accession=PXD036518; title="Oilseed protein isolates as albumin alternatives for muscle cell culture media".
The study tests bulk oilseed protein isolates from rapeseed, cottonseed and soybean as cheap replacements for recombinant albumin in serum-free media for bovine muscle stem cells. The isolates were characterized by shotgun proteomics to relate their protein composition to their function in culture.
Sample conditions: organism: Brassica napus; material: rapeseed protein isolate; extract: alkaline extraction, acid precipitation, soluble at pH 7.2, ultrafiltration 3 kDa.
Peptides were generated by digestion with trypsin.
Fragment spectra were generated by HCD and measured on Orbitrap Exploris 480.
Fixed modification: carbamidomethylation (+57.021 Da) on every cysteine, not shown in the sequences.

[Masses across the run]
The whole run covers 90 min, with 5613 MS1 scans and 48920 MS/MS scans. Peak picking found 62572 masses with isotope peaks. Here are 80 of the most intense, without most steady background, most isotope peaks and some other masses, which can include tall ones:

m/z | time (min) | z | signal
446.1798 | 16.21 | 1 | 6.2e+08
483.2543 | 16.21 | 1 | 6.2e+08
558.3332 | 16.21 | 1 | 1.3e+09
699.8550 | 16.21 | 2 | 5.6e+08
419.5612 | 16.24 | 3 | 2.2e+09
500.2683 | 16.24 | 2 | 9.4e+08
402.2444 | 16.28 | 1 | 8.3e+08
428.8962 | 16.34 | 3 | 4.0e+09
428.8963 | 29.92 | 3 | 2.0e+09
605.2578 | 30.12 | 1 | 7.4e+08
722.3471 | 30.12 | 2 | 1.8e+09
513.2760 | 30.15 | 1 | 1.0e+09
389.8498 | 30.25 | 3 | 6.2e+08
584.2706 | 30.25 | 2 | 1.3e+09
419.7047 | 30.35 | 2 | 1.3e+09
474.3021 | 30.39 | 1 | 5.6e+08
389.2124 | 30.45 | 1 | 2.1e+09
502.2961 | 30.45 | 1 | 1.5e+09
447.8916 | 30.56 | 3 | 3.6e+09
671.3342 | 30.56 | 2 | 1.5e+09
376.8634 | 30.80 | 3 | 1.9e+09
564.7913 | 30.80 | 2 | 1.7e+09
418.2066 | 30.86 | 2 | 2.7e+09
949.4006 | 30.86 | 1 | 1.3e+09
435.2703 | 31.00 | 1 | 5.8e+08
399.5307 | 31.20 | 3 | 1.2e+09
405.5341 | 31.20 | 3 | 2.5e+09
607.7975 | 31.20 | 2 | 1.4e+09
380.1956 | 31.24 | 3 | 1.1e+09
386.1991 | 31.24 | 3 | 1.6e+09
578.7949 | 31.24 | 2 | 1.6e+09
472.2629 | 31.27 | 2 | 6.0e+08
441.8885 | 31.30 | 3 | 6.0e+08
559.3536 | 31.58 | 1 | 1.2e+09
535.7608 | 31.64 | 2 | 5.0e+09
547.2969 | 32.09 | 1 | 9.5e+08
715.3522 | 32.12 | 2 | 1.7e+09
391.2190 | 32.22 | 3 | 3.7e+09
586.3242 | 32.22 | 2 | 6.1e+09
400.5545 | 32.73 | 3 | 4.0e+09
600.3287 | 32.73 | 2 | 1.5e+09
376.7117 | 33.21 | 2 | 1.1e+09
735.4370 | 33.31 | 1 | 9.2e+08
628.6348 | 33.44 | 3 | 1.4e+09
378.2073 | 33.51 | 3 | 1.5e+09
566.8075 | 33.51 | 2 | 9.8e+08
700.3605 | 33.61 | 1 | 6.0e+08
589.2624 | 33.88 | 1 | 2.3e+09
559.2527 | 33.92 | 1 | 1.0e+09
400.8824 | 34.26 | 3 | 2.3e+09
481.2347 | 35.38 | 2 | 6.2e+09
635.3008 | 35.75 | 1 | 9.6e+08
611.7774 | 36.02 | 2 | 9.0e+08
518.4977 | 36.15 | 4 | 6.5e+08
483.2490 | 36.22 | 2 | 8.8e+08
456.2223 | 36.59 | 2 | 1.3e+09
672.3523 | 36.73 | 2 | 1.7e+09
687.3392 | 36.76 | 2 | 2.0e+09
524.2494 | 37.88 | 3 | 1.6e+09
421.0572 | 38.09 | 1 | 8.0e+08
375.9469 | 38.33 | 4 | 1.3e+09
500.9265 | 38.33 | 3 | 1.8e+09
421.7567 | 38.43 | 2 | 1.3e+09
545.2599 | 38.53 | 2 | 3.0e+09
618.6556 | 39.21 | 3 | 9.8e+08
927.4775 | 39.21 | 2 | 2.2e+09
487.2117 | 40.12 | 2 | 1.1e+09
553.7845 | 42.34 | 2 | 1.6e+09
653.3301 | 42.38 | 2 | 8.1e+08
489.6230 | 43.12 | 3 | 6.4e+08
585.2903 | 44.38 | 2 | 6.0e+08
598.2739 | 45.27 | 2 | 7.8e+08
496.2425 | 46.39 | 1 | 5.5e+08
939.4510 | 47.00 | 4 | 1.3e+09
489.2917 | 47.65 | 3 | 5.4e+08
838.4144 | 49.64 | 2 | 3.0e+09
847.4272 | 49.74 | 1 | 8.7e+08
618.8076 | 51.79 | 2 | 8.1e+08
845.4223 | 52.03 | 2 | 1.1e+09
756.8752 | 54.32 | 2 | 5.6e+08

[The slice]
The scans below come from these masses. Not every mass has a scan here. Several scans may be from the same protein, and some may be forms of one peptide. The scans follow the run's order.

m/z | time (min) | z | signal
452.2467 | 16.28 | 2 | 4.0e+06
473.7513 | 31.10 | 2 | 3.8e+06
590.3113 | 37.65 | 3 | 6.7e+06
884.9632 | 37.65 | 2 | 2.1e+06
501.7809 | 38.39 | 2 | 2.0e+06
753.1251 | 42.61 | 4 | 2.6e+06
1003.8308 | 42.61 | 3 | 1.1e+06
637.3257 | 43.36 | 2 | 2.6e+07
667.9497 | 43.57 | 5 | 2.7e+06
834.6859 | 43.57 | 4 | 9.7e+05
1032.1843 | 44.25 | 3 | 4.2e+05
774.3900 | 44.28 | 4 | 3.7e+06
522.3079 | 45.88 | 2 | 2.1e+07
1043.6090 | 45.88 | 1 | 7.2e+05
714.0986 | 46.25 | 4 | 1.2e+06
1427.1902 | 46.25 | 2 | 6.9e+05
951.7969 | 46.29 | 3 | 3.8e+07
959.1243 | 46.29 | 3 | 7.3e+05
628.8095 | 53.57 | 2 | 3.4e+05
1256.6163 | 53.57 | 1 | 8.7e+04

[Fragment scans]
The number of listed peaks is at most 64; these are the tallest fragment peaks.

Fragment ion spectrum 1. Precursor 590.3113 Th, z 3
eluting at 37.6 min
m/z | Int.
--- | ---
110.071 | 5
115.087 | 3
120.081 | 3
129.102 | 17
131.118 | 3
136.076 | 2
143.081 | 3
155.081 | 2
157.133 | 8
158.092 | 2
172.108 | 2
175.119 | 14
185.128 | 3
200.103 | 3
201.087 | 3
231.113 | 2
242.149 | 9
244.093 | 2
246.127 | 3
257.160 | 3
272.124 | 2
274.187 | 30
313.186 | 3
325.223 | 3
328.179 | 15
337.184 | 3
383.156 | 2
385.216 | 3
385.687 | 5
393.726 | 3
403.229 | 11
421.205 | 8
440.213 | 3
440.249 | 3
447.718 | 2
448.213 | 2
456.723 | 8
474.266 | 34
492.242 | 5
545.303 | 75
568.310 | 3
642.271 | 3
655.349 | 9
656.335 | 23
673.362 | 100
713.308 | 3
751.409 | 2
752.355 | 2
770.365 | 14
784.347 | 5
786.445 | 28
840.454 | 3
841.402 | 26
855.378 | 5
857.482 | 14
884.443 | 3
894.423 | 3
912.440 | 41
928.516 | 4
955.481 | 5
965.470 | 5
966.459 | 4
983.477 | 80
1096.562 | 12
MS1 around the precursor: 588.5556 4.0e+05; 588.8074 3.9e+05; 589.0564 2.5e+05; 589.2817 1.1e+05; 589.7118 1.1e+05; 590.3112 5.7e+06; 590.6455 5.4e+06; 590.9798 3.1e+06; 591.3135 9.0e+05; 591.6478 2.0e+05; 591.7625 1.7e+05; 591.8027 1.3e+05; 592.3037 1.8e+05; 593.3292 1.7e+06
Fragment annotation: 175.119: y1 +R, 274.187: y2 +V, 403.229: y3 +E, 474.266: y4 +A, 545.303: y5 +A, 673.362: y6 +Q, 337.184: y6 2+, 786.445: y7 +I, 393.726: y7 2+, 857.482: y8 +A, 928.516: y9 +A, 325.223: b3 +KPV, 440.249: b4 +D, 568.310: b5 +Q, 770.365: b7 +SD, 385.687: b7 2+, 841.402: b8 +A, 421.205: b8 2+, 912.440: b9 +A, 456.723: b9 2+, 983.477: b10 +A, 492.242: b10 2+, 1096.562: b11 +I, 158.092: y1-NH3, 257.160: y2-NH3, 385.216: y3-H2O, 656.335: y6-NH3, 840.454: y8-NH3, 752.355: b7-H2O, 894.423: b9-H2O, 447.718: b9-H2O 2+, 448.213: b9-NH3 2+, 965.470: b10-H2O, 966.459: b10-NH3, 884.443: a9, 955.481: a10, 115.087: internal AA-CO, 143.081: internal AA, 157.133: internal AI-CO, 172.108: internal QA-CO, 185.128: internal AI, 200.103: internal QA, 201.087: internal AE, 242.149: internal IQ, 244.093: internal DQ, 272.124: internal AAE, 313.186: internal AIQ, 440.213: internal PVDQ, 642.271: internal PVDQSD
Hits:
1. KPVDQSDAAAIQAAEVR (secure, 99%)

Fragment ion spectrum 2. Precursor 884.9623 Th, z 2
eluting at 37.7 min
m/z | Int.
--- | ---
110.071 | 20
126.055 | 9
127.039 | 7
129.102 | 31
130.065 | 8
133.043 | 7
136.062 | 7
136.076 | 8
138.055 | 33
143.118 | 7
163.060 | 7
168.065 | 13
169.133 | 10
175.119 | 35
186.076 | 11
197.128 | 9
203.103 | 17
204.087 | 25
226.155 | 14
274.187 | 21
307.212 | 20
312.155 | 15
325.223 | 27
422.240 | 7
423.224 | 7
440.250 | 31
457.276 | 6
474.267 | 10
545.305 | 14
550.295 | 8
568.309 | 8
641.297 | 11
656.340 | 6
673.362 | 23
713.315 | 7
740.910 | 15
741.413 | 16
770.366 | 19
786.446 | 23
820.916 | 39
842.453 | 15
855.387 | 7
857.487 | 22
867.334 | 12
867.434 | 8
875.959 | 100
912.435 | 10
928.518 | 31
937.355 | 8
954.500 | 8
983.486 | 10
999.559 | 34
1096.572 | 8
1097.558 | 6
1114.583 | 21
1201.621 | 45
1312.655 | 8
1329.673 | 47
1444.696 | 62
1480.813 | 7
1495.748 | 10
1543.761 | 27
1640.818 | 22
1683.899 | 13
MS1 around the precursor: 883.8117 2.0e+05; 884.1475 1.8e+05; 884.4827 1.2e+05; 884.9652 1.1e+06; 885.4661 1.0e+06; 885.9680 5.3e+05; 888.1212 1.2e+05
The same neutral mass as scan 1, in a different charge state and at about the same time. The peaks in common include that scan's y1, y2, y4, y5, y6, y7, y8 and y9.
Fragment annotation: 175.119: y1 +R, 274.187: y2 +V, 474.267: y4 +AE, 545.305: y5 +A, 673.362: y6 +Q, 786.446: y7 +I, 857.487: y8 +A, 928.518: y9 +A, 999.559: y10 +A, 1114.583: y11 +D, 1201.621: y12 +S, 1329.673: y13 +Q, 1444.696: y14 +D, 1543.761: y15 +V, 1640.818: y16 +P, 820.916: y16 2+, 226.155: b2 +KP, 325.223: b3 +V, 440.250: b4 +D, 568.309: b5 +Q, 770.366: b7 +SD, 912.435: b9 +AA, 983.486: b10 +A, 1096.572: b11 +I, 1495.748: b15, 656.340: y6-NH3, 1097.558: y11-NH3, 1312.655: y13-NH3, 307.212: b3-H2O, 422.240: b4-H2O, 423.224: b4-NH3, 550.295: b5-H2O, 875.959: prec-H2O 2+, 169.133: internal PV-CO, 197.128: internal PV, 312.155: internal PVD
Hits:
1. KPVDQSDAAAIQAAEVR (secure, 99%)

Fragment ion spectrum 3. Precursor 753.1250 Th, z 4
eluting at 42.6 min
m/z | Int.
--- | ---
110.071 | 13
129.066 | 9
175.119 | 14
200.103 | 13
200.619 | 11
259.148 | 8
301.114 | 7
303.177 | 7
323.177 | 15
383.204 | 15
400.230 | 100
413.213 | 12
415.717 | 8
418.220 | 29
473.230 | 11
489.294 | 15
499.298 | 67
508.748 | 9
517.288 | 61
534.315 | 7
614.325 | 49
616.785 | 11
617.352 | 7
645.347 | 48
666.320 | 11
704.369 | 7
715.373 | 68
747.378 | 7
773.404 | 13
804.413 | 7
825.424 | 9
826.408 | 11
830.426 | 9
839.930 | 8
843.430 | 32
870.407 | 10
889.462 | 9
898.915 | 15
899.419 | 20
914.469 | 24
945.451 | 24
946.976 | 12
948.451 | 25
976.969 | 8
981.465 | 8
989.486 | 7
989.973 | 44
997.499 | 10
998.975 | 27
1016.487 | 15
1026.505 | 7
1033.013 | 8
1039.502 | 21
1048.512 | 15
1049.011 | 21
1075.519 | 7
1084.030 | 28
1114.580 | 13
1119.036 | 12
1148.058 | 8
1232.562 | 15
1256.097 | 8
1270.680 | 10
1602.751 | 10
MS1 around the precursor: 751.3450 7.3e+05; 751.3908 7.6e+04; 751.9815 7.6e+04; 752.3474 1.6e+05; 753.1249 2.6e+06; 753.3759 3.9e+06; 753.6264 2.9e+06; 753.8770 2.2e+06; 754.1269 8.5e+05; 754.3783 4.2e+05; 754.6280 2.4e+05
Fragment annotation: 175.119: y1 +R, 303.177: y3 +GA, 400.230: y4 +P, 200.619: y4 2+, 499.298: y5 +V, 614.325: y6 +D, 715.373: y7 +T, 843.430: y8 +Q, 914.469: y9 +A, 1114.580: y11 +TV, 1270.680: y13 +GV, 704.369: y14 2+ +H, 804.413: y16 2+ +AE, 839.930: y17 2+ +A, 889.462: y18 2+ +V, 946.976: y19 2+ +D, 997.499: y20 2+ +T, 1033.013: y21 2+ +A, 1119.036: y23 2+ +GD, 418.220: b4, 517.288: b5 +V, 259.148: b5 2+, 645.347: b6 +Q, 323.177: b6 2+, 773.404: b7 +Q, 830.426: b8 +G, 415.717: b8 2+, 945.451: b9 +D, 473.230: b9 2+, 1016.487: b10 +A, 508.748: b10 2+, 1232.562: b12 +TD, 616.785: b12 2+, 666.320: b13 2+ +V, 1602.751: b16 +AAE, 870.407: b17 2+ +H, 898.915: b18 2+ +G, 948.451: b19 2+ +V, 998.975: b20 2+ +T, 1048.512: b21 2+ +V, 1084.030: b22 2+ +A, 1148.058: b23 2+ +Q, 1256.097: b25 2+ +TD, 383.204: y4-NH3, 825.424: y8-H2O, 826.408: y8-NH3, 413.213: y8-H2O 2+, 989.973: b20-H2O 2+, 1039.502: b21-H2O 2+, 1075.519: b22-NH3 2+, 489.294: a5, 617.352: a6, 129.066: internal GA, 200.103: internal AQ, 301.114: internal QGD, 110.071: imm(H), 899.419: b18 2+ M+1, 1049.011: b21 2+ M+1
Hits:
1. RGGFVQQGDATDVAAEHGVTVAQTDVPGAR (secure, 99%)

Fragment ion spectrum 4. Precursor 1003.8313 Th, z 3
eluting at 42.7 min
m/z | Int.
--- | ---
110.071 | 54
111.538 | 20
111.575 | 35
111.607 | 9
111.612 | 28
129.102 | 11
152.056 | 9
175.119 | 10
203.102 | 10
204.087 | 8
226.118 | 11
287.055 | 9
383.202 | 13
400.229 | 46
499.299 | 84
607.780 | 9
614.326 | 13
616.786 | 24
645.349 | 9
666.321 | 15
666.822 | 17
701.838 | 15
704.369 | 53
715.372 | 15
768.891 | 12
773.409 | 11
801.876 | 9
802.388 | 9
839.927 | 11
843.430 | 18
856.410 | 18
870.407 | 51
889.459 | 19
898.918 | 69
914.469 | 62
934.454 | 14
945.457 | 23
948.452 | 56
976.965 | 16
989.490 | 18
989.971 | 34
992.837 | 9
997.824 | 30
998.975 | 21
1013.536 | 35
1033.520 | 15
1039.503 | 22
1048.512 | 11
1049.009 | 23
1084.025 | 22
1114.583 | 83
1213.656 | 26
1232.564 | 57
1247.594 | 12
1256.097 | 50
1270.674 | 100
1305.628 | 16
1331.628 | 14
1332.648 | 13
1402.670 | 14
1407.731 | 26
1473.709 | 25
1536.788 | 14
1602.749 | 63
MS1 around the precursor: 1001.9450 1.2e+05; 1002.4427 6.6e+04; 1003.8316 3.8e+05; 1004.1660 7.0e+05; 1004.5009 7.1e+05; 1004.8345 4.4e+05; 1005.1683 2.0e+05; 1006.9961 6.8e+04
The same neutral mass as scan 3, at another charge and at about the same time. The peaks in common include scan 3's y7, y8, y9, y11, y13, y14 2+, y17 2+ and y18 2+.
Fragment annotation: 175.119: y1 +R, 400.229: y4 +PGA, 499.299: y5 +V, 614.326: y6 +D, 715.372: y7 +T, 843.430: y8 +Q, 914.469: y9 +A, 1013.536: y10 +V, 1114.583: y11 +T, 1213.656: y12 +V, 1270.674: y13 +G, 1407.731: y14 +H, 704.369: y14 2+, 768.891: y15 2+ +E, 839.927: y17 2+ +AA, 889.459: y18 2+ +V, 645.349: b6, 773.409: b7 +Q, 945.457: b9 +GD, 1232.564: b12 +ATD, 616.786: b12 2+, 1331.628: b13 +V, 666.321: b13 2+, 1402.670: b14 +A, 701.838: b14 2+, 1473.709: b15 +A, 1602.749: b16 +E, 801.876: b16 2+, 870.407: b17 2+ +H, 898.918: b18 2+ +G, 948.452: b19 2+ +V, 998.975: b20 2+ +T, 1048.512: b21 2+ +V, 1084.025: b22 2+ +A, 1256.097: b25 2+ +QTD, 1305.628: b26 2+ +V, 383.202: y4-NH3, 607.780: b12-H2O 2+, 989.971: b20-H2O 2+, 1039.503: b21-H2O 2+, 997.824: prec-H2O 3+, 226.118: internal PGA, 110.071: imm(H), 666.822: b13 2+ M+1, 1049.009: b21 2+ M+1
Hits:
1. RGGFVQQGDATDVAAEHGVTVAQTDVPGAR (secure, 99%)

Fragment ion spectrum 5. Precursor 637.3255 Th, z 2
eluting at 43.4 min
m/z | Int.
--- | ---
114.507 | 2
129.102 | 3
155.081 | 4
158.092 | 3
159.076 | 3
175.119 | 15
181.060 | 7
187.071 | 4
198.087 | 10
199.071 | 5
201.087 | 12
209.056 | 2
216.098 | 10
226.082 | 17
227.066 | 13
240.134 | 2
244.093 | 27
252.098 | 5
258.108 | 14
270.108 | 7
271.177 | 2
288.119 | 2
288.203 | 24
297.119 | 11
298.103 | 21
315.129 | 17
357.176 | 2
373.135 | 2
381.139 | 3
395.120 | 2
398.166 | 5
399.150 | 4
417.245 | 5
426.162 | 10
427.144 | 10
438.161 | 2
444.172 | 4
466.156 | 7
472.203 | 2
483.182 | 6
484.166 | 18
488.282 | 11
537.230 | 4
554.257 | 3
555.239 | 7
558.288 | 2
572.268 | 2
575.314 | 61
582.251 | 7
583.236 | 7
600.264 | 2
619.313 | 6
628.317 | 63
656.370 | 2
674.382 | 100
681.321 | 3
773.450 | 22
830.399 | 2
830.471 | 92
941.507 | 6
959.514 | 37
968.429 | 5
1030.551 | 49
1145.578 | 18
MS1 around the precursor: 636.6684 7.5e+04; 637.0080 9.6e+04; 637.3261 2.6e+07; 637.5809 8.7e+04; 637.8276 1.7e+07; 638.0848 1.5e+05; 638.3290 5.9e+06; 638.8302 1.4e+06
Fragment annotation: 175.119: y1 +R, 288.203: y2 +L, 417.245: y3 +E, 488.282: y4 +A, 575.314: y5 +S, 674.382: y6 +V, 773.450: y7 +V, 830.471: y8 +G, 959.514: y9 +E, 1030.551: y10 +A, 1145.578: y11 +D, 244.093: b2 +QD, 315.129: b3 +A, 444.172: b4 +E, 600.264: b6 +GV, 158.092: y1-NH3, 271.177: y2-NH3, 558.288: y5-NH3, 656.370: y6-H2O, 941.507: y9-H2O, 226.082: b2-H2O, 227.066: b2-NH3, 297.119: b3-H2O, 298.103: b3-NH3, 426.162: b4-H2O, 427.144: b4-NH3, 483.182: b5-H2O, 484.166: b5-NH3, 582.251: b6-H2O, 583.236: b6-NH3, 681.321: b7-H2O, 968.429: b10-H2O, 216.098: a2, 572.268: a6, 628.317: prec-H2O 2+, 159.076: internal SA, 187.071: internal DA, 201.087: internal AE, 258.108: internal AEG, 270.108: internal SAE-H2O, 288.119: internal SAE, 357.176: internal AEGV, 373.135: internal DAEG
Hits:
1. QDAEGVVSAELR (secure, 99%)

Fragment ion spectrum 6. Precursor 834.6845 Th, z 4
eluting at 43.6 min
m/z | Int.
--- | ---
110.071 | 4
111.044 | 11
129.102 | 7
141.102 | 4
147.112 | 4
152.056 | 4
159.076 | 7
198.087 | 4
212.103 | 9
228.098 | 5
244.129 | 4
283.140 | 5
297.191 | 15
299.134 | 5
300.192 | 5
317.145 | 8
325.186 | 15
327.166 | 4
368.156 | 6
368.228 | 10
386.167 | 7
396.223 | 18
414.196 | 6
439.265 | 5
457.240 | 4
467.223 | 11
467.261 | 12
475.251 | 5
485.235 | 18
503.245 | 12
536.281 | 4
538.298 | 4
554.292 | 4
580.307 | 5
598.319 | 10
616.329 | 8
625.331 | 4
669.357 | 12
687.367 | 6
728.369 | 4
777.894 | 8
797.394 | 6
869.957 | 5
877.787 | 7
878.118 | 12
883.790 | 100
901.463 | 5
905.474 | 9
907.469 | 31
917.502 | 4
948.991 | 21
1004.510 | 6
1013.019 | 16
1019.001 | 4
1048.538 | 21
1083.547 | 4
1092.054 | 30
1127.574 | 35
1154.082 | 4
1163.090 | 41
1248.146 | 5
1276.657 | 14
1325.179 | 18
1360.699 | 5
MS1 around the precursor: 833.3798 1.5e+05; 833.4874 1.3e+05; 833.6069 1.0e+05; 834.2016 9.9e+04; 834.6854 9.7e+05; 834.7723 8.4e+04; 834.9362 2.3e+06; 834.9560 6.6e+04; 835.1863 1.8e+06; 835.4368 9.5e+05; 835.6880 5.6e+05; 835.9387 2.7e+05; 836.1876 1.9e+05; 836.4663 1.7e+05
Fragment annotation: 147.112: y1 +K, 917.502: y7, 777.894: y13 2+, 869.957: y15 2+ +AI, 580.307: y15 3+, 905.474: y16 2+ +A, 948.991: y17 2+ +S, 1013.019: y18 2+ +Q, 1048.538: y19 2+ +A, 1092.054: y20 2+ +S, 728.369: y20 3+, 1127.574: y21 2+ +A, 1163.090: y22 2+ +A, 1248.146: y24 2+ +GI, 1276.657: y25 2+ +G, 1325.179: y26 2+ +P, 883.790: y26 3+, 1360.699: y27 2+ +A, 907.469: y27 3+, 159.076: b2 +AS, 317.145: b4 +GT, 503.245: b6 +SV, 616.329: b7 +I, 687.367: b8 +A, 129.102: y1-H2O, 1004.510: y18-NH3 2+, 1083.547: y20-NH3 2+, 1154.082: y22-H2O 2+, 198.087: b3-H2O, 299.134: b4-H2O, 386.167: b5-H2O, 485.235: b6-H2O, 598.319: b7-H2O, 669.357: b8-H2O, 475.251: a6, 212.103: internal PGG, 283.140: internal APGG, 300.192: internal SVI, 325.186: internal PGGI, 396.223: internal PGGIA, 467.261: internal PGGIAA, 110.071: imm(H)
Hits:
1. ASGTSVIAPGGIAASAQSAAIHNATVDRDEEKIK (secure, 99%)

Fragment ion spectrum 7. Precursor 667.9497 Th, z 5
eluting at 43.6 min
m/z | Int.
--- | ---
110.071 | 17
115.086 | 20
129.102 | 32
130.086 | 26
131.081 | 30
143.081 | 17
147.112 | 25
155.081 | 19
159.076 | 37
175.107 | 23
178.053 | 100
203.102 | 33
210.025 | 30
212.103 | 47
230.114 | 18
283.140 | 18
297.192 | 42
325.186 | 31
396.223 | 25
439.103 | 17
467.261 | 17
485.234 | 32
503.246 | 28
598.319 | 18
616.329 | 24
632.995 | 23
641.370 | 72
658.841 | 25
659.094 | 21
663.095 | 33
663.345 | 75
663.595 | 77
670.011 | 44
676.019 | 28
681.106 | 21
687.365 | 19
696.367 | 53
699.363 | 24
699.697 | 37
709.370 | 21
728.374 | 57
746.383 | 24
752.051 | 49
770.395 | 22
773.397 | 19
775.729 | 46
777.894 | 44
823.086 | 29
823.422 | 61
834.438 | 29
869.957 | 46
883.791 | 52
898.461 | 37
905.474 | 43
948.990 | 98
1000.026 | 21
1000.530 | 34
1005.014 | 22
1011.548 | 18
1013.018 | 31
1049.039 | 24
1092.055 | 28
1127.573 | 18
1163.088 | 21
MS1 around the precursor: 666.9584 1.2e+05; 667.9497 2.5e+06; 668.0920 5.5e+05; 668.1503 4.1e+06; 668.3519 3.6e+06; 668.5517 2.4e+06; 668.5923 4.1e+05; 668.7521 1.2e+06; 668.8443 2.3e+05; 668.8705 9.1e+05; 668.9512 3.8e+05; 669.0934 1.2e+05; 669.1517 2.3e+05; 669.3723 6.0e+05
The same neutral mass as scan 6, in a different charge state and at about the same time. Recurring here: scan 6's y16 2+, y17 2+, y18 2+, y20 2+, y20 3+, y21 2+, y22 2+ and y26 3+.
Fragment annotation: 147.112: y1 +K, 709.370: y12 2+, 777.894: y13 2+ +H, 834.438: y14 2+ +I, 869.957: y15 2+ +A, 905.474: y16 2+ +A, 948.990: y17 2+ +S, 632.995: y17 3+, 1013.018: y18 2+ +Q, 699.363: y19 3+ +A, 1092.055: y20 2+ +S, 728.374: y20 3+, 1127.573: y21 2+ +A, 752.051: y21 3+, 1163.088: y22 2+ +A, 775.729: y22 3+, 883.791: y26 3+, 159.076: b2 +AS, 503.246: b6, 616.329: b7 +I, 687.365: b8 +A, 898.461: b11 +PGG, 1011.548: b12 +I, 129.102: y1-H2O, 130.086: y1-NH3, 485.234: b6-H2O, 598.319: b7-H2O, 823.422: b10-H2O, 131.081: a2, 115.086: internal AA-CO, 143.081: internal AA, 155.081: internal PG, 212.103: internal PGG, 230.114: internal AAS, 283.140: internal APGG, 325.186: internal PGGI, 396.223: internal PGGIA, 467.261: internal PGGIAA, 110.071: imm(H), 699.697: y19 3+ M+1
Hits:
1. ASGTSVIAPGGIAASAQSAAIHNATVDRDEEKIK (secure, 99%)

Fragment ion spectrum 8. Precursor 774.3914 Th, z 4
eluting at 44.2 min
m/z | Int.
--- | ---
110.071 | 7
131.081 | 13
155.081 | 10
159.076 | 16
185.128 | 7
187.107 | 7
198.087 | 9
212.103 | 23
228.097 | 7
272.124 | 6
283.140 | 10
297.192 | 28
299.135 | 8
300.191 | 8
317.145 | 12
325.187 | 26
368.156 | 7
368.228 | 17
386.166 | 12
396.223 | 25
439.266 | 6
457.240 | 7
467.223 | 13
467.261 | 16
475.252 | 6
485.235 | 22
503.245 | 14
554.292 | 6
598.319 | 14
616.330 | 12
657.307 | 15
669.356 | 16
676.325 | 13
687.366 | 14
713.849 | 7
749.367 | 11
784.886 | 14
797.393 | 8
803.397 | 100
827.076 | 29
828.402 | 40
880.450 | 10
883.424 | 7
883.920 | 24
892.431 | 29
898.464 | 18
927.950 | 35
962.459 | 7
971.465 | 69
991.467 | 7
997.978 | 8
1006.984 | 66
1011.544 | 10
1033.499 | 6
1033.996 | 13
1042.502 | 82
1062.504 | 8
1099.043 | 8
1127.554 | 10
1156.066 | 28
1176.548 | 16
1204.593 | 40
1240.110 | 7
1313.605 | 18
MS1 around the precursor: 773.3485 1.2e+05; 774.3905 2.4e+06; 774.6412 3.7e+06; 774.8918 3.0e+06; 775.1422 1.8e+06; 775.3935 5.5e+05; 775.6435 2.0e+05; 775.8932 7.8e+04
Compared with scan 6, this peptide measures about 241.17 Da lighter. Recurring here: that scan's b2, b4, b6, b7 and b8. Shifted by that mass, divided by the ion's charge: that scan's y7 to 676.325 (y5 here), y13 2+ to 657.307 (y11 2+ here), y15 2+ to 749.367 (y13 2+ here), y16 2+ to 784.886 (y14 2+ here), y17 2+ to 828.402 (y15 2+ here).
Fragment annotation: 676.325: y5, 991.467: y8 +TVD, 1062.504: y9 +A, 1176.548: y10 +N, 1313.605: y11 +H, 657.307: y11 2+, 713.849: y12 2+ +I, 749.367: y13 2+ +A, 784.886: y14 2+ +A, 828.402: y15 2+ +S, 892.431: y16 2+ +Q, 927.950: y17 2+ +A, 971.465: y18 2+ +S, 1006.984: y19 2+ +A, 1042.502: y20 2+ +A, 1099.043: y21 2+ +I, 1127.554: y22 2+ +G, 1156.066: y23 2+ +G, 1204.593: y24 2+ +P, 803.397: y24 3+, 1240.110: y25 2+ +A, 827.076: y25 3+, 159.076: b2 +AS, 317.145: b4 +GT, 503.245: b6 +SV, 616.330: b7 +I, 687.366: b8 +A, 898.464: b11 +PGG, 1011.544: b12 +I, 883.424: y16-H2O 2+, 883.920: y16-NH3 2+, 962.459: y18-H2O 2+, 997.978: y19-H2O 2+, 1033.499: y20-H2O 2+, 1033.996: y20-NH3 2+, 198.087: b3-H2O, 299.135: b4-H2O, 386.166: b5-H2O, 485.235: b6-H2O, 598.319: b7-H2O, 669.356: b8-H2O, 880.450: b11-H2O, 131.081: a2, 475.252: a6, 155.081: internal PG, 185.128: internal IA, 187.107: internal SV, 212.103: internal PGG, 283.140: internal APGG, 300.191: internal SVI, 325.187: internal PGGI, 396.223: internal PGGIA, 467.261: internal PGGIAA, 110.071: imm(H)
Hits:
1. ASGTSVIAPGGIAASAQSAAIHNATVDRDEEK (secure, 99%)

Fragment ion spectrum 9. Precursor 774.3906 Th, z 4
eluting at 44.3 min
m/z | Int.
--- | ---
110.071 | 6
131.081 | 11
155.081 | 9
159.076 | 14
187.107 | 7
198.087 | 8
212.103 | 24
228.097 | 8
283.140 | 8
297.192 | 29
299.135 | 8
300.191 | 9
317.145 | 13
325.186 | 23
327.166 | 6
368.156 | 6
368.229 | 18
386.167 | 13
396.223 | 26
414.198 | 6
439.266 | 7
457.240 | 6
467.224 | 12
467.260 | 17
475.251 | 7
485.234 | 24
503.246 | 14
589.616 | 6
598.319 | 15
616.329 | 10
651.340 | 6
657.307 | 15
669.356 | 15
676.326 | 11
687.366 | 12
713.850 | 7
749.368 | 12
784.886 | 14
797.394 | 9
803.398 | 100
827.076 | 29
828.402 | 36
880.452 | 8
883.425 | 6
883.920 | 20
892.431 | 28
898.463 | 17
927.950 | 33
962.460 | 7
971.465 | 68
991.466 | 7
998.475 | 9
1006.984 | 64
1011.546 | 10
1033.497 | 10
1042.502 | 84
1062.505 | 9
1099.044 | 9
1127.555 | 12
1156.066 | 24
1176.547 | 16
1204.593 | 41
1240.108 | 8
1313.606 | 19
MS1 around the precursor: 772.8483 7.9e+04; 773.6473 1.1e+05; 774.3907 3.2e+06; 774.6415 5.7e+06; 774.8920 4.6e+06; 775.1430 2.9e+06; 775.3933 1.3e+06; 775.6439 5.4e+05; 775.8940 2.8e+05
The same precursor as scan 8 and at about the same time. The peaks in common include scan 8's y20 2+, y21 2+, y22 2+, y23 2+, y24 2+, y24 3+, y25 2+ and y25 3+.
Fragment annotation: 676.326: y5, 991.466: y8 +TVD, 1062.505: y9 +A, 1176.547: y10 +N, 1313.606: y11 +H, 657.307: y11 2+, 713.850: y12 2+ +I, 749.368: y13 2+ +A, 784.886: y14 2+ +A, 828.402: y15 2+ +S, 892.431: y16 2+ +Q, 927.950: y17 2+ +A, 971.465: y18 2+ +S, 1006.984: y19 2+ +A, 1042.502: y20 2+ +A, 1099.044: y21 2+ +I, 1127.555: y22 2+ +G, 1156.066: y23 2+ +G, 1204.593: y24 2+ +P, 803.398: y24 3+, 1240.108: y25 2+ +A, 827.076: y25 3+, 159.076: b2 +AS, 317.145: b4 +GT, 503.246: b6 +SV, 616.329: b7 +I, 687.366: b8 +A, 898.463: b11 +PGG, 1011.546: b12 +I, 883.425: y16-H2O 2+, 883.920: y16-NH3 2+, 962.460: y18-H2O 2+, 998.475: y19-NH3 2+, 1033.497: y20-H2O 2+, 198.087: b3-H2O, 299.135: b4-H2O, 386.167: b5-H2O, 485.234: b6-H2O, 598.319: b7-H2O, 669.356: b8-H2O, 880.452: b11-H2O, 131.081: a2, 475.251: a6, 155.081: internal PG, 187.107: internal SV, 212.103: internal PGG, 283.140: internal APGG, 300.191: internal SVI, 325.186: internal PGGI, 396.223: internal PGGIA, 467.260: internal PGGIAA, 110.071: imm(H)
Hits:
1. ASGTSVIAPGGIAASAQSAAIHNATVDRDEEK (secure, 99%)

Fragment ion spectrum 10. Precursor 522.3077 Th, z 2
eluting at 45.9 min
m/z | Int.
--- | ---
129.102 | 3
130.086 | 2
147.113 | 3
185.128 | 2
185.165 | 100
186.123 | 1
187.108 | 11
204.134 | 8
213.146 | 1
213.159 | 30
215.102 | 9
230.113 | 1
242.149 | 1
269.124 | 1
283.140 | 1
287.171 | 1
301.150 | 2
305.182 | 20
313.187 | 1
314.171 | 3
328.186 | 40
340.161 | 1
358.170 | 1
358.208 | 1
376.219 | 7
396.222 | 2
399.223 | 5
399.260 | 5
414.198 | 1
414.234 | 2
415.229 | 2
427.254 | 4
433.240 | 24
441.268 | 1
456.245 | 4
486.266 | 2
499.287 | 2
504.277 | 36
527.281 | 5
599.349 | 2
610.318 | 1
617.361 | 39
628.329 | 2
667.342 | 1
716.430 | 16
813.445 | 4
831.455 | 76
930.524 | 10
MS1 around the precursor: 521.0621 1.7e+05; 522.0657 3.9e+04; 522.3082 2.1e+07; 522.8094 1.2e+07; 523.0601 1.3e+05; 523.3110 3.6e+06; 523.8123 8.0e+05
Fragment annotation: 147.113: y1 +K, 204.134: y2 +G, 305.182: y3 +T, 376.219: y4 +A, 433.240: y5 +G, 504.277: y6 +A, 617.361: y7 +L, 716.430: y8 +V, 831.455: y9 +D, 930.524: y10 +V, 213.159: b2 +LV, 328.186: b3 +D, 427.254: b4 +V, 129.102: y1-H2O, 130.086: y1-NH3, 186.123: y2-H2O, 187.108: y2-NH3, 287.171: y3-H2O, 358.208: y4-H2O, 415.229: y5-H2O, 486.266: y6-H2O, 599.349: y7-H2O, 813.445: y9-H2O, 185.165: a2, 399.260: a4, 185.128: internal LA, 215.102: internal VD, 230.113: internal GAT, 242.149: internal LAG, 301.150: internal AGAT, 313.187: internal LAGA, 314.171: internal VDV, 399.223: internal DVLA
Hits:
1. LVDVLAGATGK (secure, 99%)

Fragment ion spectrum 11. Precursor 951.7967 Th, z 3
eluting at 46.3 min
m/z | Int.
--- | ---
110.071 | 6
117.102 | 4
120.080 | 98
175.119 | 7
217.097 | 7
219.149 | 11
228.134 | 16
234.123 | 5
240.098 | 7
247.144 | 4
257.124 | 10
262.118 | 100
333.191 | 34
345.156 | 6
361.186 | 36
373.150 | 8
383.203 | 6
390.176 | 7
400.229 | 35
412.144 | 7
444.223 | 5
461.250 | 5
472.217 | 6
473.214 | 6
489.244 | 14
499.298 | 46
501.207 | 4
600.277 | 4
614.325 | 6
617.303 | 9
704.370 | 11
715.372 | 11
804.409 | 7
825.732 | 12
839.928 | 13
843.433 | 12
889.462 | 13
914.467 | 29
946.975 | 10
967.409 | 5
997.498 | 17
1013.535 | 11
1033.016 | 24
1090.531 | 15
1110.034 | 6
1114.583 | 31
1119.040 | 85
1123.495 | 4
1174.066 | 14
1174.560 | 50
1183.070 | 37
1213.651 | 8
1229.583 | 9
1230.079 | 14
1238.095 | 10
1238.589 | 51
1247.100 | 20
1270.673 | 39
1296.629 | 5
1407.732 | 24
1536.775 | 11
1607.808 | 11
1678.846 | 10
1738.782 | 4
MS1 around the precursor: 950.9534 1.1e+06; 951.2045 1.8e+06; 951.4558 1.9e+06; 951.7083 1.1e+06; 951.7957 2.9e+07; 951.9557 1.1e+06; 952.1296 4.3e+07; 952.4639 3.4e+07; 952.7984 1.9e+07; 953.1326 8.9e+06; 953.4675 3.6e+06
Compared with scan 3, the neutral mass is about 156.10 Da lighter. Recurring here: that scan's y14 2+, y16 2+, y17 2+, y18 2+, y19 2+, y20 2+, y21 2+ and y23 2+. Moved by the same mass: scan 3's b4 to 262.118 (b3 here), b5 to 361.186 (b4 here), b6 to 489.244 (b5 here), b7 to 617.303 (b6 here).
Fragment annotation: 175.119: y1 +R, 400.229: y4 +PGA, 499.298: y5 +V, 614.325: y6 +D, 715.372: y7 +T, 843.433: y8 +Q, 914.467: y9 +A, 1013.535: y10 +V, 1114.583: y11 +T, 1213.651: y12 +V, 1270.673: y13 +G, 1407.732: y14 +H, 704.370: y14 2+, 1536.775: y15 +E, 1607.808: y16 +A, 804.409: y16 2+, 1678.846: y17 +A, 839.928: y17 2+, 889.462: y18 2+ +V, 946.975: y19 2+ +D, 997.498: y20 2+ +T, 1033.016: y21 2+ +A, 1090.531: y22 2+ +D, 1119.040: y23 2+ +G, 1183.070: y24 2+ +Q, 1247.100: y25 2+ +Q, 1296.629: y26 2+ +V, 262.118: b3 +GGF, 361.186: b4 +V, 489.244: b5 +Q, 617.303: b6 +Q, 383.203: y4-NH3, 1110.034: y23-H2O 2+, 1174.066: y24-H2O 2+, 1174.560: y24-NH3 2+, 1238.095: y25-H2O 2+, 1238.589: y25-NH3 2+, 472.217: b5-NH3, 600.277: b6-NH3, 234.123: a3, 333.191: a4, 461.250: a5, 219.149: internal FV-CO, 228.134: internal VQ, 247.144: internal FV, 257.124: internal QQ, 110.071: imm(H), 120.080: imm(F)
Hits:
1. GGFVQQGDATDVAAEHGVTVAQTDVPGAR (secure, 99%)

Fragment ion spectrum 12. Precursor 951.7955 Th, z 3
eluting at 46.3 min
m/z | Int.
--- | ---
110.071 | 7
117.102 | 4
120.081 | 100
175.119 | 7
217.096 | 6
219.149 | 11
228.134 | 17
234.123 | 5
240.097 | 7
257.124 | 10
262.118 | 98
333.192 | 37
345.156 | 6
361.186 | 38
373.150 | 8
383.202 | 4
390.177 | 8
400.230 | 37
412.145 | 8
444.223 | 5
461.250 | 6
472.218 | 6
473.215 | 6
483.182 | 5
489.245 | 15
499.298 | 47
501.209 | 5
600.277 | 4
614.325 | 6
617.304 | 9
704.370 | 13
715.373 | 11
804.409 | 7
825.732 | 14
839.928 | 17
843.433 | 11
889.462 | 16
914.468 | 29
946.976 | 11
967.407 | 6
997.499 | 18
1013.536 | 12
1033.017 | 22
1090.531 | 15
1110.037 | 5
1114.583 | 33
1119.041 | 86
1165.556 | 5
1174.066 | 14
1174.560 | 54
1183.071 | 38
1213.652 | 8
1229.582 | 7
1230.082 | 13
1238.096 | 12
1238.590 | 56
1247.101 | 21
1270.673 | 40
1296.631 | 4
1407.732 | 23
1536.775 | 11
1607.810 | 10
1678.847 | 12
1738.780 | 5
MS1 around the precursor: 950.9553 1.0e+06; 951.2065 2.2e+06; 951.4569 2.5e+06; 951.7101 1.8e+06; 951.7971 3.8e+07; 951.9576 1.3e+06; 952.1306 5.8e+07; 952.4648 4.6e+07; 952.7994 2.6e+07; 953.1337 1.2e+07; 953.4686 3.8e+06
Same precursor as scan 11 and at about the same time. Shared peaks include scan 11's y19 2+, y20 2+, y21 2+, y22 2+, y23 2+, y24 2+, y25 2+ and y26 2+.
Fragment annotation: 175.119: y1 +R, 400.230: y4 +PGA, 499.298: y5 +V, 614.325: y6 +D, 715.373: y7 +T, 843.433: y8 +Q, 914.468: y9 +A, 1013.536: y10 +V, 1114.583: y11 +T, 1213.652: y12 +V, 1270.673: y13 +G, 1407.732: y14 +H, 704.370: y14 2+, 1536.775: y15 +E, 1607.810: y16 +A, 804.409: y16 2+, 1678.847: y17 +A, 839.928: y17 2+, 889.462: y18 2+ +V, 946.976: y19 2+ +D, 997.499: y20 2+ +T, 1033.017: y21 2+ +A, 1090.531: y22 2+ +D, 1119.041: y23 2+ +G, 1183.071: y24 2+ +Q, 1247.101: y25 2+ +Q, 1296.631: y26 2+ +V, 262.118: b3 +GGF, 361.186: b4 +V, 489.245: b5 +Q, 617.304: b6 +Q, 383.202: y4-NH3, 1110.037: y23-H2O 2+, 1174.066: y24-H2O 2+, 1174.560: y24-NH3 2+, 1238.096: y25-H2O 2+, 1238.590: y25-NH3 2+, 472.218: b5-NH3, 600.277: b6-NH3, 234.123: a3, 333.192: a4, 461.250: a5, 228.134: internal VQ, 257.124: internal QQ, 110.071: imm(H), 120.081: imm(F)
Hits:
1. GGFVQQGDATDVAAEHGVTVAQTDVPGAR (secure, 99%)

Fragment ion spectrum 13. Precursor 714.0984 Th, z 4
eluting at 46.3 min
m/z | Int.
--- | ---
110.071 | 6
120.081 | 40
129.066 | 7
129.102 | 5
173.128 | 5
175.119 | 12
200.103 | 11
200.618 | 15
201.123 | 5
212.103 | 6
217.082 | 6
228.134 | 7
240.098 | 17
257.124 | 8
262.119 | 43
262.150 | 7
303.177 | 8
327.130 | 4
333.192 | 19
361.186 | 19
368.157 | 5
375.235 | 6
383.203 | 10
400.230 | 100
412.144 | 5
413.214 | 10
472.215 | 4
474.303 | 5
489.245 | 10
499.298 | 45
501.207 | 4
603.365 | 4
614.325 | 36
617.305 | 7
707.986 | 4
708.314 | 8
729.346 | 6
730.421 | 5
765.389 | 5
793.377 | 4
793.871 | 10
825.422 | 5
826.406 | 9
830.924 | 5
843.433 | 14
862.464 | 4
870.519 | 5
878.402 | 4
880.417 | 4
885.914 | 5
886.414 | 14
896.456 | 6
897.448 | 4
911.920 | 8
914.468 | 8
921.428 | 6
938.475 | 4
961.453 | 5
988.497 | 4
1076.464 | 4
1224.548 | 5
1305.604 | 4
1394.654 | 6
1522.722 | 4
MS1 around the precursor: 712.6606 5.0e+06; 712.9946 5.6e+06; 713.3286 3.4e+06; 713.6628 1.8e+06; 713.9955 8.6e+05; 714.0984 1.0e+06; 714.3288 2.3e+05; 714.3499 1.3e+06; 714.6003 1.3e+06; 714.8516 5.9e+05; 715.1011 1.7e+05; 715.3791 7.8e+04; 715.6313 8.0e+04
Same neutral mass as scan 12, in a different charge state and at about the same time. Recurring here: scan 12's b5, b6, y1, y4, y5, y6, y8 and y9.
Fragment annotation: 175.119: y1 +R, 303.177: y3 +GA, 400.230: y4 +P, 200.618: y4 2+, 499.298: y5 +V, 614.325: y6 +D, 843.433: y8 +QT, 914.468: y9 +A, 262.119: b3 +GGF, 361.186: b4 +V, 489.245: b5 +Q, 617.305: b6 +Q, 1076.464: b11, 383.203: y4-NH3, 825.422: y8-H2O, 826.406: y8-NH3, 413.214: y8-H2O 2+, 896.456: y9-H2O, 897.448: y9-NH3, 830.924: y17-H2O 2+, 988.497: y20-H2O 2+, 472.215: b5-NH3, 911.920: b19-H2O 2+, 333.192: a4, 129.066: internal GA, 173.128: internal VT-CO, 200.103: internal AQ, 201.123: internal VT, 217.082: internal TD, 228.134: internal VQ, 257.124: internal QQ, 110.071: imm(H), 120.081: imm(F)
Hits:
1. GGFVQQGDATDVAAEHGVTVAQTDVPGAR (probable, 90%)

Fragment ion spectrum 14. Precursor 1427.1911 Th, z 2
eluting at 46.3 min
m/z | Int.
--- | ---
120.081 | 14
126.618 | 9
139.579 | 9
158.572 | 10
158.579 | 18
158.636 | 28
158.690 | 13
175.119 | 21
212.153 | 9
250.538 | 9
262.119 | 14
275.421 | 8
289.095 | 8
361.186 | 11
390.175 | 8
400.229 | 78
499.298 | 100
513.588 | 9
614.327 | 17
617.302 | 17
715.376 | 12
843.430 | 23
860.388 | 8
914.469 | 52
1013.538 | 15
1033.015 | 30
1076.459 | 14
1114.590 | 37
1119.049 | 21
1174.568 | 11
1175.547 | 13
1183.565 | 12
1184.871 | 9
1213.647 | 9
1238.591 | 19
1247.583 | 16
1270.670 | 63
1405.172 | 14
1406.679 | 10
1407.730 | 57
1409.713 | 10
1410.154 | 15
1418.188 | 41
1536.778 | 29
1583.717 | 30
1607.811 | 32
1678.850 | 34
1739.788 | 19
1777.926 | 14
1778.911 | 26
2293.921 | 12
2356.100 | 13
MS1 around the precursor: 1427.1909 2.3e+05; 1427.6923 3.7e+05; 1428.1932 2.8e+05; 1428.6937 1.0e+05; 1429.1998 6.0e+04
The same neutral mass as scan 11, at another charge and at about the same time. Shared peaks include that scan's y12, y13, y14, y15, y16, y17, y21 2+ and y23 2+.
Fragment annotation: 175.119: y1 +R, 400.229: y4 +PGA, 499.298: y5 +V, 614.327: y6 +D, 715.376: y7 +T, 843.430: y8 +Q, 914.469: y9 +A, 1013.538: y10 +V, 1114.590: y11 +T, 1213.647: y12 +V, 1270.670: y13 +G, 1407.730: y14 +H, 1536.778: y15 +E, 1607.811: y16 +A, 1678.850: y17 +A, 1777.926: y18 +V, 1033.015: y21 2+ +ATD, 1119.049: y23 2+ +GD, 262.119: b3 +GGF, 361.186: b4 +V, 617.302: b6 +QQ, 860.388: b9 +GDA, 1076.459: b11 +TD, 1175.547: b12 +V, 1583.717: b16, 1739.788: b18 +GV, 1174.568: y24-NH3 2+, 1238.591: y25-NH3 2+, 1418.188: prec-H2O 2+, 120.081: imm(F)
Hits:
1. GGFVQQGDATDVAAEHGVTVAQTDVPGAR (secure, 99%)

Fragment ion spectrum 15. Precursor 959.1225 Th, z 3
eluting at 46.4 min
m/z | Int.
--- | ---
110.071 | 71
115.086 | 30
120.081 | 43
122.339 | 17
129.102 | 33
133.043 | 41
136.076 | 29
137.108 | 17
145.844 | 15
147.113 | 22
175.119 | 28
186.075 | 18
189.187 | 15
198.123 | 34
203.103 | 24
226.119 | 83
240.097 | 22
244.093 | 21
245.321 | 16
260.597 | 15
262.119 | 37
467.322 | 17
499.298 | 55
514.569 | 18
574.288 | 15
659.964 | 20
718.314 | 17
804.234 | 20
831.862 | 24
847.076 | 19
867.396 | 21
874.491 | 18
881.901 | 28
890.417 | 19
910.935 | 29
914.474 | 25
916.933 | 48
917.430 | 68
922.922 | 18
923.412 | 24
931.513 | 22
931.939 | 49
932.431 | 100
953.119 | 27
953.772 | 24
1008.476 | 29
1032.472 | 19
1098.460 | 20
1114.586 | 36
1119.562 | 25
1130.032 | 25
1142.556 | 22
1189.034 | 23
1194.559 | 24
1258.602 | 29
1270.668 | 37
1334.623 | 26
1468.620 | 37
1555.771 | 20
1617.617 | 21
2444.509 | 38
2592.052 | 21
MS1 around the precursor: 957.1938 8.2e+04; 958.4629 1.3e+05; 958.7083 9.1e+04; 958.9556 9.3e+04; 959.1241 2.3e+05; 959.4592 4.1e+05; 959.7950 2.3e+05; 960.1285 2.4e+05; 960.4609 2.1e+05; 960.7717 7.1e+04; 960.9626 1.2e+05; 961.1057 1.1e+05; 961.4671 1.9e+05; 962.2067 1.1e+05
Fragment annotation: 175.119: y1 +R, 499.298: y5, 914.474: y9, 1114.586: y11 +TV, 1270.668: y13 +GV, 1008.476: y20 2+, 1130.032: y23 2+ +GDA, 262.119: b3 +GGF, 1098.460: b11, 1468.620: b15, 831.862: b17 2+ +HG, 1189.034: b24 2+, 922.922: b19-H2O 2+, 923.412: b19-NH3 2+, 953.119: prec-H2O 3+, 226.119: internal PGA, 244.093: internal GDA, 110.071: imm(H), 120.081: imm(F)
Hits:
1. GGFVQQGDATDVAAEHGVTVAQTDVPGAR + a sodium ion in place of a proton (+21.982 Da) (site open) (uncertain, 40%)

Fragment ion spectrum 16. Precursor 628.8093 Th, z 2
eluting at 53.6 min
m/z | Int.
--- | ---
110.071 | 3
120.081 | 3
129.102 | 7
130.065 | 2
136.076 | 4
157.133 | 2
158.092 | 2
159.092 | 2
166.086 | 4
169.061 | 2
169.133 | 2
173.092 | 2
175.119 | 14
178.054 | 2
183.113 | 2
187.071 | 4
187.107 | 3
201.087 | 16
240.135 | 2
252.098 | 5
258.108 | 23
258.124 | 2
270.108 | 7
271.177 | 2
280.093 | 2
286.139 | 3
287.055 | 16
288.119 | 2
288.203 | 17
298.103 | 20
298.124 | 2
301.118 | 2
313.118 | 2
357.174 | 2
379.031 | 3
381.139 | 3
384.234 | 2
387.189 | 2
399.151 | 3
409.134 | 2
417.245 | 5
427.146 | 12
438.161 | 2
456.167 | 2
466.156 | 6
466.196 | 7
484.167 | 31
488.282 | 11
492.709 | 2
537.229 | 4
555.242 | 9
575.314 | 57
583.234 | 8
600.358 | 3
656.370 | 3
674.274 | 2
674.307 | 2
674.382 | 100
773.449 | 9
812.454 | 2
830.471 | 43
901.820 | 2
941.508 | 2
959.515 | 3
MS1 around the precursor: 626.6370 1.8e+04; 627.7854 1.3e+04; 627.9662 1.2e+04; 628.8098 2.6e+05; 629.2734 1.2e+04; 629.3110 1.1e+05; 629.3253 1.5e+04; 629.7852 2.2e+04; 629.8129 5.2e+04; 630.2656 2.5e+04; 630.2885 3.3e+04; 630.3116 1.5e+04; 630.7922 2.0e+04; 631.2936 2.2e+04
Relative to scan 5, the neutral mass is about 17.03 Da lighter. The peaks in common include that scan's y2, y3, y4, y5, y6, y7, y8 and y9. Shifted by that mass: scan 5's b3 to 298.103, b4 to 427.146, b6 to 583.234.
Fragment annotation: 175.119: y1 +R, 288.203: y2 +L, 417.245: y3 +E, 488.282: y4 +A, 575.314: y5 +S, 674.382: y6 +V, 773.449: y7 +V, 830.471: y8 +G, 959.515: y9 +E, 298.103: b3 +(-17.03)-QDA, 427.146: b4 +E, 484.167: b5 +G, 583.234: b6 +V, 158.092: y1-NH3, 271.177: y2-NH3, 656.370: y6-H2O, 812.454: y8-H2O, 941.508: y9-H2O, 280.093: b3-H2O, 409.134: b4-H2O, 466.156: b5-H2O, 270.108: a3, 399.151: a4, 555.242: a6, 173.092: internal AE-CO, 187.071: internal DA, 187.107: internal VS, 201.087: internal AE, 258.108: internal AEG, 286.139: internal EGV, 288.119: internal SAE, 357.174: internal AEGV, 387.189: internal VSAE
Hits:
1. (-17.03)-QDAEGVVSAELR (secure, 99%)

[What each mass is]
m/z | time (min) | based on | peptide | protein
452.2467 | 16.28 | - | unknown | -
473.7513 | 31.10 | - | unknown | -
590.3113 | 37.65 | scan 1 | KPVDQSDAAAIQAAEVR | SMP domain-containing protein (A0ABQ8DBS2)
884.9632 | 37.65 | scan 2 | KPVDQSDAAAIQAAEVR | SMP domain-containing protein (A0ABQ8DBS2)
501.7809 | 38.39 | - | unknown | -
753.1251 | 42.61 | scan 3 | RGGFVQQGDATDVAAEHGVTVAQTDVPGAR | SMP domain-containing protein (A0ABQ8DBS2)
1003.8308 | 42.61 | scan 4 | RGGFVQQGDATDVAAEHGVTVAQTDVPGAR | SMP domain-containing protein (A0ABQ8DBS2)
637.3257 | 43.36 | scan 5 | QDAEGVVSAELR | SMP domain-containing protein (A0ABQ8DBS2)
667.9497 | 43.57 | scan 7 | ASGTSVIAPGGIAASAQSAAIHNATVDRDEEKIK | SMP domain-containing protein (A0ABQ8DBS2)
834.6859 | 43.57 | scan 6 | ASGTSVIAPGGIAASAQSAAIHNATVDRDEEKIK | SMP domain-containing protein (A0ABQ8DBS2)
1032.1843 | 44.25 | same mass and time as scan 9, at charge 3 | ASGTSVIAPGGIAASAQSAAIHNATVDRDEEK | SMP domain-containing protein (A0ABQ8DBS2)
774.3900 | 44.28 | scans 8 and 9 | ASGTSVIAPGGIAASAQSAAIHNATVDRDEEK | SMP domain-containing protein (A0ABQ8DBS2)
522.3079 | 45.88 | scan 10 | LVDVLAGATGK | SMP domain-containing protein (A0ABQ8DBS2)
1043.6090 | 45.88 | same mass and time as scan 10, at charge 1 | LVDVLAGATGK | SMP domain-containing protein (A0ABQ8DBS2)
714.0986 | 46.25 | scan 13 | GGFVQQGDATDVAAEHGVTVAQTDVPGAR | SMP domain-containing protein (A0ABQ8DBS2)
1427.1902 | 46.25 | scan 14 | GGFVQQGDATDVAAEHGVTVAQTDVPGAR | SMP domain-containing protein (A0ABQ8DBS2)
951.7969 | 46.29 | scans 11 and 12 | GGFVQQGDATDVAAEHGVTVAQTDVPGAR | SMP domain-containing protein (A0ABQ8DBS2)
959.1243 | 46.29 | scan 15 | GGFVQQGDATDVAAEHGVTVAQTDVPGAR with a sodium ion in place of a proton (+21.982 Da) (unlocalised) (only a guess) | SMP domain-containing protein (A0ABQ8DBS2), if the peptide is right
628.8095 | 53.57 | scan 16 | (-17.03)-QDAEGVVSAELR | SMP domain-containing protein (A0ABQ8DBS2)
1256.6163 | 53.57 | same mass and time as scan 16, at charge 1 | (-17.03)-QDAEGVVSAELR | SMP domain-containing protein (A0ABQ8DBS2)

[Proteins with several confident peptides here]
- Scans 1, 2, 3, 4, 5, 6, 7, 8, 9, 10, 11, 12, 13, 14 and 16: 7 peptides of SMP domain-containing protein (HID58_018929, A0ABQ8DBS2). These scans cover residues 68-97, 152-213 and 223-234 of its 262 residues. Scan 15 may belong here too.